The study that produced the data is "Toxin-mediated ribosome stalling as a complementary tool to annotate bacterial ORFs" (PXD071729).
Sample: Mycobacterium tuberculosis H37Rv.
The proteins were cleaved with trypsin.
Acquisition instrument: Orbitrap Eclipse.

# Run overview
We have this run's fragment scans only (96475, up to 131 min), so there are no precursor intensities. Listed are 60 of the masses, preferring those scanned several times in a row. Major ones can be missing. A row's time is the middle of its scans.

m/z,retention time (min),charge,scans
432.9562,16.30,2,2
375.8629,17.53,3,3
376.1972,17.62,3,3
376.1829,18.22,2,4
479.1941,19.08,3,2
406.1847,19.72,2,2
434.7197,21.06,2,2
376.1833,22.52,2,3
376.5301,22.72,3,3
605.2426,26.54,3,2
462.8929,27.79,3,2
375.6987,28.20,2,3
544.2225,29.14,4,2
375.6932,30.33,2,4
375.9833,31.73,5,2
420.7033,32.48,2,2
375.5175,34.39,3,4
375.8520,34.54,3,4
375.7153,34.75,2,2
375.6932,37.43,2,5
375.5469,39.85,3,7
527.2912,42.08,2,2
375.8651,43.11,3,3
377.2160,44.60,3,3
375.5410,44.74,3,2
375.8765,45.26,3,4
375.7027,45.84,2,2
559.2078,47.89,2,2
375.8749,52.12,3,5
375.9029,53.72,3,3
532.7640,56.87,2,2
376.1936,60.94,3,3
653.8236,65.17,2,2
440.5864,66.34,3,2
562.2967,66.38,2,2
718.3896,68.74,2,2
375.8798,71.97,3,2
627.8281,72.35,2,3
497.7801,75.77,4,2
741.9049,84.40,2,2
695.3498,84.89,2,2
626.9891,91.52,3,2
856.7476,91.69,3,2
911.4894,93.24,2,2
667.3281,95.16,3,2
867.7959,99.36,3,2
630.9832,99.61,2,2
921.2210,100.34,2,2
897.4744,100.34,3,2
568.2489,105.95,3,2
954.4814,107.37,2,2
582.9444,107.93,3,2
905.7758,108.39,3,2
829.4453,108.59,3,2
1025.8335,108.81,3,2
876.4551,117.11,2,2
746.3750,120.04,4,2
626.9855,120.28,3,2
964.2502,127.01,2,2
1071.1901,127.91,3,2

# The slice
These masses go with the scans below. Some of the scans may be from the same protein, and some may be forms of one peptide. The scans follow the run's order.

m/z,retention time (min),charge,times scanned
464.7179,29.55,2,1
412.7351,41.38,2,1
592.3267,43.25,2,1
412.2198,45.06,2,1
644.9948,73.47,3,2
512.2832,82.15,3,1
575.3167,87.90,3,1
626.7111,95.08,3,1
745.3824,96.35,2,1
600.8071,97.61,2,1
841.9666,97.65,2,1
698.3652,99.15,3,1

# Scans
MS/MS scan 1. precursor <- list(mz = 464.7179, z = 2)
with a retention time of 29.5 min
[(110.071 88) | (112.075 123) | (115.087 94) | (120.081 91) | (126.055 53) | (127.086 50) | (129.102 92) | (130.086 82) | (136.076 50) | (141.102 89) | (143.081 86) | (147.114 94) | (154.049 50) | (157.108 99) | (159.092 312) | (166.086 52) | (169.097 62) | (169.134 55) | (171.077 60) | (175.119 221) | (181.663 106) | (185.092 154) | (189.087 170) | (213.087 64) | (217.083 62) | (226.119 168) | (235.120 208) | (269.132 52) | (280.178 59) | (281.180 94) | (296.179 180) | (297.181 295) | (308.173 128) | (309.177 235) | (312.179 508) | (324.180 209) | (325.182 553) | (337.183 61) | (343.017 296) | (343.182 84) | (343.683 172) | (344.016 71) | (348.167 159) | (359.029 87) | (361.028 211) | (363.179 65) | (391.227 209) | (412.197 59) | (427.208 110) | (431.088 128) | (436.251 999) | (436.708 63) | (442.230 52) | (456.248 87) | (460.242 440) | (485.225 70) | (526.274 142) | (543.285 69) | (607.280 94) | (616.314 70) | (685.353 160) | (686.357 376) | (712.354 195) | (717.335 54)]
Peak assignments: 175.119 -> y1; 312.179 -> y2; 427.208 -> y3; 526.274 -> y4; 712.354 -> y5; 217.083 -> b2; 157.108 -> y1-H2O; 348.167 -> y5-NH3 2+; 412.197 -> y6-H2O 2+; 189.087 -> a2; 110.071 -> immonium H; 159.092 -> immonium W
Sequences that fit:
  SEWVDHR (98%)
From: Probable amino acid decarboxylase (adi, I6X4K0)

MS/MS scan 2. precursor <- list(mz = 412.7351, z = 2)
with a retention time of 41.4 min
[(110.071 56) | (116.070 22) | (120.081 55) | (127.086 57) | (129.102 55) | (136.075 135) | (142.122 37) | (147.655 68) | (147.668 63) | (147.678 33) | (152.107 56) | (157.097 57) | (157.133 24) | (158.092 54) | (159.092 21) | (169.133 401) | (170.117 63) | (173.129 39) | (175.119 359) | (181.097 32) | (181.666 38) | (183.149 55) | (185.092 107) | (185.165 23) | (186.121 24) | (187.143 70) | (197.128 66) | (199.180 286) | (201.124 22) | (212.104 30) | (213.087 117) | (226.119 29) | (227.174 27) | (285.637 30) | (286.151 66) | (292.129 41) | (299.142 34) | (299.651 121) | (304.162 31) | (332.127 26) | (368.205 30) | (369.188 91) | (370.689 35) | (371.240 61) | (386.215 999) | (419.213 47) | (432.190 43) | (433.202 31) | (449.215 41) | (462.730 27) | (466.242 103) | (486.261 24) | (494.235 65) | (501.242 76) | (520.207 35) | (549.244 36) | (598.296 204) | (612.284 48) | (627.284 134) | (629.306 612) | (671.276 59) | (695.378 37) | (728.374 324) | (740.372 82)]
Peak assignments: 175.119 -> y1; 386.215 -> y3; 501.242 -> y4; 598.296 -> y5; 299.651 -> y5 2+; 227.174 -> b2; 158.092 -> y1-NH3; 368.205 -> y3-H2O; 369.188 -> y3-NH3; 199.180 -> a2
Sequences that fit:
  LLPDPNR (90%)
From: Probable amino acid decarboxylase (adi, I6X4K0)

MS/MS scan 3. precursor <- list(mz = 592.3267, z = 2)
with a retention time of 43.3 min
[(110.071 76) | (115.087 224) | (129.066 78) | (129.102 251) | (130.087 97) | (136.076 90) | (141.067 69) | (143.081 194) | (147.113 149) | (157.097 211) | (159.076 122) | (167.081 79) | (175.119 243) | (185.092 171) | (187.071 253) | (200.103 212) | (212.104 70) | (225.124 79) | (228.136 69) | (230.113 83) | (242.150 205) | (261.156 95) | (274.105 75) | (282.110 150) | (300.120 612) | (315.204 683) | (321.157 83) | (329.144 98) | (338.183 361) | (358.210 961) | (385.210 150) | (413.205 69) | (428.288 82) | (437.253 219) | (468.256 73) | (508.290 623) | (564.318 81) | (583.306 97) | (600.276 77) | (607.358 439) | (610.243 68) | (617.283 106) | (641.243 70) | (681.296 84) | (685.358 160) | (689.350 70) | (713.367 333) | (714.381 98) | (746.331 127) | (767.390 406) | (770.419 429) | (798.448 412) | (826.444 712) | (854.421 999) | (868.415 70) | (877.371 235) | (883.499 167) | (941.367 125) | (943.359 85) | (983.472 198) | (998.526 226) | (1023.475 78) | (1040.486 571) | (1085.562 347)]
Peak assignments: 147.113 -> y1; 261.156 -> y3; 358.210 -> y4; 600.276 -> b5; 713.367 -> b6; 826.444 -> b7; 129.102 -> y1-H2O; 130.087 -> y1-NH3; 798.448 -> a7
Sequences that fit:
  EREANLIPGGK (98%)
From: Uncharacterized protein (Rv0123, O07173)
Probable second peptide in the scan: AAGESC[+57.0215]VAVYR [z=2] - 143.081 -> b2; 175.119 -> y1; 200.103 -> b3; 329.144 -> b4; 338.183 -> y2; 437.253 -> y3; 508.290 -> y4; 607.358 -> y5; 767.390 -> y6; 854.421 -> y7; 1040.486 -> y9

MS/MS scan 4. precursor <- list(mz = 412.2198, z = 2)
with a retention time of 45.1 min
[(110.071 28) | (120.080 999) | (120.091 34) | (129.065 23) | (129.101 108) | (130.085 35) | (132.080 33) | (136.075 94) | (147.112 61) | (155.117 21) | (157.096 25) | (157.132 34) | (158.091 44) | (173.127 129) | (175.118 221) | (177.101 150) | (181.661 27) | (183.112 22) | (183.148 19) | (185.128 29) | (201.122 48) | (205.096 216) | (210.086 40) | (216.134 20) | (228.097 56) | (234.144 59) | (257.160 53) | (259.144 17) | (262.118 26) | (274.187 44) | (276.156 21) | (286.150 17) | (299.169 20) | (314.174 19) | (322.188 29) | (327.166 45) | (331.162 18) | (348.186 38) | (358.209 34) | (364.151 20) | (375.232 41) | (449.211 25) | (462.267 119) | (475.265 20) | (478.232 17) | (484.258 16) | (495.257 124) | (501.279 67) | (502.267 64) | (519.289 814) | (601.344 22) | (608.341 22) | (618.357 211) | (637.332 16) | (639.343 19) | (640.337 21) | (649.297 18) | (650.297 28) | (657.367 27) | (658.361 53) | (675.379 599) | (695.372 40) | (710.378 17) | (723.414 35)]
Peak assignments: 147.112 -> y1; 234.144 -> y2; 348.186 -> y3; 495.257 -> y4; 608.341 -> y5; 695.372 -> y6; 129.065 -> b2; 129.101 -> y1-H2O; 130.085 -> y1-NH3; 216.134 -> y2-H2O; 331.162 -> y3-NH3; 478.232 -> y4-NH3; 120.080 -> immonium F
Sequences that fit:
  GASIFNSK (99%)
From: Probable amino acid decarboxylase (adi, I6X4K0)
Probable second peptide in the scan: FGVGSTVR [z=2] - 175.118 -> y1; 205.096 -> b2; 274.187 -> y2; 375.232 -> y3; 462.267 -> y4; 519.289 -> y5; 618.357 -> y6; 675.379 -> y7

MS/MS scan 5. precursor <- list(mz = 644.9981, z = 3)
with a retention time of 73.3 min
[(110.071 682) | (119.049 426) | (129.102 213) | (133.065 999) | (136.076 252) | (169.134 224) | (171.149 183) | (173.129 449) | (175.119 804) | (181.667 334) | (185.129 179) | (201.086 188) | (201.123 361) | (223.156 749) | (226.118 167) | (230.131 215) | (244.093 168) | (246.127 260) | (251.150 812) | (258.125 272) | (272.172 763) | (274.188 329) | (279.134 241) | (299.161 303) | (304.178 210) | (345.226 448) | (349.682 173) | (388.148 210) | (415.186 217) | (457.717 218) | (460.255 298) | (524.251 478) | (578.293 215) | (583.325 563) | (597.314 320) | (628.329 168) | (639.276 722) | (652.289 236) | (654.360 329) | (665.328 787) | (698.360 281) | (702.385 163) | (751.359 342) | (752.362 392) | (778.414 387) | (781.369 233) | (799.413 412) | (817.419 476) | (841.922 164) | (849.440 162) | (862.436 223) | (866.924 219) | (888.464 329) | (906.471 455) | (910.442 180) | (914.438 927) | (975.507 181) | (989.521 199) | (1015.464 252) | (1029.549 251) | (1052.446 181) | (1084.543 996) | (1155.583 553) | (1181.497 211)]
Peak assignments: 175.119 -> y1; 345.226 -> y3; 460.255 -> y4; 597.314 -> y5; 299.161 -> y5 2+; 698.360 -> y6; 349.682 -> y6 2+; 799.413 -> y7; 914.438 -> y8; 457.717 -> y8 2+; 1084.543 -> y10; 1155.583 -> y11; 578.293 -> y11 2+; 841.922 -> y16 2+; 251.150 -> b2; 226.118 -> b4 2+; 665.328 -> b6; 778.414 -> b7; 849.440 -> b8; 906.471 -> b9; 304.178 -> b3-H2O; 888.464 -> b9-H2O; 223.156 -> a2; 185.129 -> internal LA; 201.086 -> internal AE; 415.186 -> internal AEVD; 110.071 -> immonium H
Sequences that fit:
  HLAEVDLAGLDTTHDVAR (99%)
From: Probable amino acid decarboxylase (adi, I6X4K0)

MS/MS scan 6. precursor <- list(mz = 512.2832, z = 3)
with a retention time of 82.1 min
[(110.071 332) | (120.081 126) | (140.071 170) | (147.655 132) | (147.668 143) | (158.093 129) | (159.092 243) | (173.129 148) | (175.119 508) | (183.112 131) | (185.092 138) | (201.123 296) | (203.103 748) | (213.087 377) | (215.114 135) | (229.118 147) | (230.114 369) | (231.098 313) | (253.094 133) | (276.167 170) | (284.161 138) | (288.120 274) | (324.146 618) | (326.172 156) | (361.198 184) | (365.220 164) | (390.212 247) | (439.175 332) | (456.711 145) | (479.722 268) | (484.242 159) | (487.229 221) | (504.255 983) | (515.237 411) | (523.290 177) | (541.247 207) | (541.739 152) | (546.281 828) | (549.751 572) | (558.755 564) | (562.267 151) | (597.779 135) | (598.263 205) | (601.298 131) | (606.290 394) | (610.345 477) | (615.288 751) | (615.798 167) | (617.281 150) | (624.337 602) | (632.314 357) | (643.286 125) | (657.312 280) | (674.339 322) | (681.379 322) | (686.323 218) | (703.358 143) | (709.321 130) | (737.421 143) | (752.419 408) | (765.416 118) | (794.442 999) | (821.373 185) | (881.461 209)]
Peak assignments: 175.119 -> y1; 610.345 -> y5; 681.379 -> y6; 752.419 -> y7; 881.461 -> y8; 158.093 -> y1-NH3; 546.281 -> y10-H2O 2+; 523.290 -> b5-H2O; 765.416 -> b7-H2O; 110.071 -> immonium H
Sequences that fit:
  QALLDLEAAGQLHR (90%)
From: Probable amino acid decarboxylase (adi, I6X4K0)
Probable second peptide in the scan: WHDPWVHASLLAQNNTR [z=4] - 276.167 -> y2; 324.146 -> b2; 390.212 -> y3; 439.175 -> b3; 504.255 -> y4; 632.314 -> y5; 821.373 -> b6

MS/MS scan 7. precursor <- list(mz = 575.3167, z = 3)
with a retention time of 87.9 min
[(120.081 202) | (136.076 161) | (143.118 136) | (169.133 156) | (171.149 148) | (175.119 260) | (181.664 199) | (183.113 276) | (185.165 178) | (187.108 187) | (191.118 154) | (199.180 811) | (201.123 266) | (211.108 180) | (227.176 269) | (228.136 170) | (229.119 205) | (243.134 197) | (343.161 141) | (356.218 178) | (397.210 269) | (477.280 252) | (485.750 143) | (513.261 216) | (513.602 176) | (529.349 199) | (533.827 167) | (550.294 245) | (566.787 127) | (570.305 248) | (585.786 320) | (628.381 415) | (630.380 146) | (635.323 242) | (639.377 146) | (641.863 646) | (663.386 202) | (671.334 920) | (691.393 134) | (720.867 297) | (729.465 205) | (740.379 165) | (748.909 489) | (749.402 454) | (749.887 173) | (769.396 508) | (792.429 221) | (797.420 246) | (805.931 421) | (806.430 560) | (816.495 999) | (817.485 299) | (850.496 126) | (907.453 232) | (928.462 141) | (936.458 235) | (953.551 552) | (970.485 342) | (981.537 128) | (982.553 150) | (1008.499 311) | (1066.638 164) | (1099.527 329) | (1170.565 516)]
Peak assignments: 175.119 -> y1; 529.349 -> y5; 729.465 -> y7; 816.495 -> y8; 953.551 -> y9; 477.280 -> y9 2+; 1066.638 -> y10; 533.827 -> y10 2+; 641.863 -> y12 2+; 691.393 -> y13 2+; 748.909 -> y14 2+; 805.931 -> y15 2+; 228.136 -> b2; 343.161 -> b3; 797.420 -> y15-NH3 2+; 211.108 -> b2-NH3; 806.430 -> y15 2+ iso1
Sequences that fit:
  LNDVTDLHSTVLAGLR (99%)
From: Probable amino acid decarboxylase (adi, I6X4K0)
Probable second peptide in the scan: LLEVVAESDEHLLEK [z=3] - 227.176 -> b2; 356.218 -> b3; 970.485 -> y8; 1099.527 -> y9; 1170.565 -> y10

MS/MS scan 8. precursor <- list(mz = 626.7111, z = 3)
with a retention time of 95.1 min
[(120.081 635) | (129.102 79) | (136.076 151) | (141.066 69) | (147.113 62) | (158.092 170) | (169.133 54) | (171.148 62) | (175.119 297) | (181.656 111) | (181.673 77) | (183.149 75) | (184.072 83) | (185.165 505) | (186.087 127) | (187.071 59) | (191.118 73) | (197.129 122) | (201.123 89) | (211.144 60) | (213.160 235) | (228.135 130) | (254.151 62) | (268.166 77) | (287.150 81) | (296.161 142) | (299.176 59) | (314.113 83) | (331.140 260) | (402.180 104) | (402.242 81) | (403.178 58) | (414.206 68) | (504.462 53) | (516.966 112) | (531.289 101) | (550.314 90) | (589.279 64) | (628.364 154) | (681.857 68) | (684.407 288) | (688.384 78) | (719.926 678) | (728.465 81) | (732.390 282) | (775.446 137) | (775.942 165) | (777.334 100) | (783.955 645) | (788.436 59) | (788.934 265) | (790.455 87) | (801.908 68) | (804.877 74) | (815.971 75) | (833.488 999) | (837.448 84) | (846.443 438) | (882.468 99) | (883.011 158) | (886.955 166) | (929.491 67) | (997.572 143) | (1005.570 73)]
Peak assignments: 175.119 -> y1; 728.465 -> y6; 997.572 -> y9; 684.407 -> y12 2+; 719.926 -> y13 2+; 783.955 -> y14 2+; 833.488 -> y15 2+; 883.011 -> y16 2+; 213.160 -> b2; 158.092 -> y1-NH3; 775.446 -> y14-NH3 2+; 185.165 -> a2; 228.135 -> internal VQ; 775.942 -> y14-NH3 2+ iso1
Sequences that fit:
  IVVQALTRPGDIVLIDR (99%)
From: Probable amino acid decarboxylase (adi, I6X4K0)

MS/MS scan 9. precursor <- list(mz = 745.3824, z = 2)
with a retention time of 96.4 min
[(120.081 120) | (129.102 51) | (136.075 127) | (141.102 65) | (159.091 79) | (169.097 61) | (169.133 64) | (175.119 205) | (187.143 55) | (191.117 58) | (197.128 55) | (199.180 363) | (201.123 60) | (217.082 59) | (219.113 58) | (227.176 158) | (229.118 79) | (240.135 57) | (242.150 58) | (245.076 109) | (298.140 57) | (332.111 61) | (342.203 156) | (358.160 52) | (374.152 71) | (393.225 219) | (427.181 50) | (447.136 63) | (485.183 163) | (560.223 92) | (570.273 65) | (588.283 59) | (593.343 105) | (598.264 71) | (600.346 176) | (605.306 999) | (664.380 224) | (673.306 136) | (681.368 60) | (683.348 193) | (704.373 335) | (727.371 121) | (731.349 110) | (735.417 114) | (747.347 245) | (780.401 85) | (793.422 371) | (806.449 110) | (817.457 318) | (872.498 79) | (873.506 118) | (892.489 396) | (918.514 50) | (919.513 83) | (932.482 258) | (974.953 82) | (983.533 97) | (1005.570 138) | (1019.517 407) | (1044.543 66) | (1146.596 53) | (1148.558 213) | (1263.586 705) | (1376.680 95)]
Peak assignments: 175.119 -> y1; 393.225 -> y3; 605.306 -> y5; 704.373 -> y6; 817.457 -> y7; 932.482 -> y8; 1019.517 -> y9; 1148.558 -> y10; 1263.586 -> y11; 1376.680 -> y12; 227.176 -> b2; 342.203 -> b3; 673.306 -> b6; 588.283 -> y5-NH3; 199.180 -> a2; 169.133 -> internal VP-CO; 191.117 -> internal AF-CO; 197.128 -> internal VP; 201.123 -> internal LD-CO; 217.082 -> internal ES; 219.113 -> internal AF; 229.118 -> internal LD; 245.076 -> internal DE; 332.111 -> internal DES; 358.160 -> internal LDE; 447.136 -> internal DESD; 120.081 -> immonium F
Sequences that fit:
  ILDESDLVPDAFR (99%)
From: Probable amino acid decarboxylase (adi, I6X4K0)

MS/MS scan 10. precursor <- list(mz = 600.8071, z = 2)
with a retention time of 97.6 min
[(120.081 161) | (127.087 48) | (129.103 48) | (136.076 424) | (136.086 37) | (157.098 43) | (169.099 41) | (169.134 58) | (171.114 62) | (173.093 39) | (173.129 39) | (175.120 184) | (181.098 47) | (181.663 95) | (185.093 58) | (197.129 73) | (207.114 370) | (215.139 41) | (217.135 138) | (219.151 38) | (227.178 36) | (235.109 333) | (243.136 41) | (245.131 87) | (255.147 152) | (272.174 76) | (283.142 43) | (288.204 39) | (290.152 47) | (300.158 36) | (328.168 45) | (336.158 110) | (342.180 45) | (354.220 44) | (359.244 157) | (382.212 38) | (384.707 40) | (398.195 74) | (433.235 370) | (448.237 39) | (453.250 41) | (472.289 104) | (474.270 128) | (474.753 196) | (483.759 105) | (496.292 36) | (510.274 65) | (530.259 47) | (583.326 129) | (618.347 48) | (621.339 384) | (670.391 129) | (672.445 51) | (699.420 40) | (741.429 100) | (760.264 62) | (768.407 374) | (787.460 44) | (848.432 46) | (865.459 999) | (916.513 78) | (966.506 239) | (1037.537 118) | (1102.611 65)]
Peak assignments: 175.120 -> y1; 288.204 -> y2; 359.244 -> y3; 474.270 -> y4; 621.339 -> y5; 768.407 -> y6; 384.707 -> y6 2+; 865.459 -> y7; 433.235 -> y7 2+; 966.506 -> y8; 483.759 -> y8 2+; 1037.537 -> y9; 235.109 -> b2; 336.158 -> b3; 848.432 -> y7-NH3; 474.753 -> y8-H2O 2+; 510.274 -> y9-H2O 2+; 207.114 -> a2; 173.093 -> internal AT; 217.135 -> internal PF-CO; 245.131 -> internal PF; 300.158 -> internal DAL; 120.081 -> immonium F; 136.076 -> immonium Y
Sequences that fit:
  YATPFFDALR (99%)
From: Probable amino acid decarboxylase (adi, I6X4K0)

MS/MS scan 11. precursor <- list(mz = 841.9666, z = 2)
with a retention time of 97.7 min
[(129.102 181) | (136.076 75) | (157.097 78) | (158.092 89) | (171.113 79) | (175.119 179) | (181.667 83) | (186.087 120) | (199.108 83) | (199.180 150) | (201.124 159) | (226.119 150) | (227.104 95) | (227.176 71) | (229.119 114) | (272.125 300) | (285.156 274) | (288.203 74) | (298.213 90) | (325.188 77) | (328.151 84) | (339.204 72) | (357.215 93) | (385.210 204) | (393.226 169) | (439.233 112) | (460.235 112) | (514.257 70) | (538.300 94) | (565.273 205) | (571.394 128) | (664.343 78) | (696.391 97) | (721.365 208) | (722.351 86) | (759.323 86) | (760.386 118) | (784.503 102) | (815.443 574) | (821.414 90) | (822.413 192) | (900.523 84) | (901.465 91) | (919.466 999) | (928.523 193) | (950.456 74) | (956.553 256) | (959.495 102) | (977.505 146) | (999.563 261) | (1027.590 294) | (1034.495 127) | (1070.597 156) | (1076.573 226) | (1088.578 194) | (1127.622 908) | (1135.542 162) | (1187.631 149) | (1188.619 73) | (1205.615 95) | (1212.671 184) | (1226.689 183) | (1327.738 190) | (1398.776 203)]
Peak assignments: 175.119 -> y1; 815.443 -> y7; 928.523 -> y8; 999.563 -> y9; 1070.597 -> y10; 1127.622 -> y11; 1226.689 -> y12; 1327.738 -> y13; 1398.776 -> y14; 186.087 -> b2; 285.156 -> b3; 439.233 -> b5-H2O; 538.300 -> b6-H2O; 158.092 -> a2
Sequences that fit:
  NAVATVGAALPAFEVPR (99%)
From: Probable amino acid decarboxylase (adi, I6X4K0)
Probable second peptide in the scan: GVDLVEPDGTTIHVGVVPETSQTDPTGVGDAFR [z=4] - 157.097 -> b2; 272.125 -> b3; 385.210 -> b4; 393.226 -> y3; 565.273 -> y5; 664.343 -> y6; 721.365 -> y7; 822.413 -> y8; 919.466 -> y9; 1034.495 -> y10; 1135.542 -> y11

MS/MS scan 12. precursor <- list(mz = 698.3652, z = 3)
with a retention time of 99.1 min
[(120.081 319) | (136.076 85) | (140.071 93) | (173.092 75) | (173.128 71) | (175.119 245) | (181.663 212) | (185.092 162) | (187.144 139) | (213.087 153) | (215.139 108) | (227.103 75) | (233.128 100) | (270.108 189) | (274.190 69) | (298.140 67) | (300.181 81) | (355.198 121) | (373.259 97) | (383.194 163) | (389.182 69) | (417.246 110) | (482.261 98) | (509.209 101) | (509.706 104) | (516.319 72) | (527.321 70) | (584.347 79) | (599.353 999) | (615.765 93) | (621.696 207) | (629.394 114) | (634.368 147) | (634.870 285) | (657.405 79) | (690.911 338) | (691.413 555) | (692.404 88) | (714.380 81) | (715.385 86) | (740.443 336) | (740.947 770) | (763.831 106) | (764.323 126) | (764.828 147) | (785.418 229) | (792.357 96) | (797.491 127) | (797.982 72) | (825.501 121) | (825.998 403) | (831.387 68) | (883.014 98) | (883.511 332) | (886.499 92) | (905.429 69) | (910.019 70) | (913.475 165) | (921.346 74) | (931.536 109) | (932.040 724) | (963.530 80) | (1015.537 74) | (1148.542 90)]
Peak assignments: 417.246 -> y4; 516.319 -> y5; 629.394 -> y6; 886.499 -> y8; 1015.537 -> y9; 173.092 -> b2; 740.443 -> y7-H2O; 714.380 -> y14-NH3 2+; 120.081 -> immonium F
Sequences that fit:
  TALFDTSASLAEQELVAQAK (90%)
From: Probable amino acid decarboxylase (adi, I6X4K0)

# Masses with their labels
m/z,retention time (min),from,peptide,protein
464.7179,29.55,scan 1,SEWVDHR,adi
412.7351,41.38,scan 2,LLPDPNR,adi
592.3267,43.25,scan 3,EREANLIPGGK,Uncharacterized protein (O07173)
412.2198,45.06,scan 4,GASIFNSK,adi
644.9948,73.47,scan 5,HLAEVDLAGLDTTHDVAR,adi
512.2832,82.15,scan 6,QALLDLEAAGQLHR,adi
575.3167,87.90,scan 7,LNDVTDLHSTVLAGLR,adi
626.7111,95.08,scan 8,IVVQALTRPGDIVLIDR,adi
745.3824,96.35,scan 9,ILDESDLVPDAFR,adi
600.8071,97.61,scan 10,YATPFFDALR,adi
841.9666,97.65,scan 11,NAVATVGAALPAFEVPR,adi
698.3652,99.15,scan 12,TALFDTSASLAEQELVAQAK,adi

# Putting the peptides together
- Scans 1, 2, 4, 5, 6, 7, 8, 9, 10, 11 and 12: 11 peptides of Probable amino acid decarboxylase (adi, I6X4K0). These scans cover residues 39-56, 112-131, 270-285, 288-297, 315-322, 386-402, 443-456, 544-557, 657-669 and 909-925 of its 947 residues.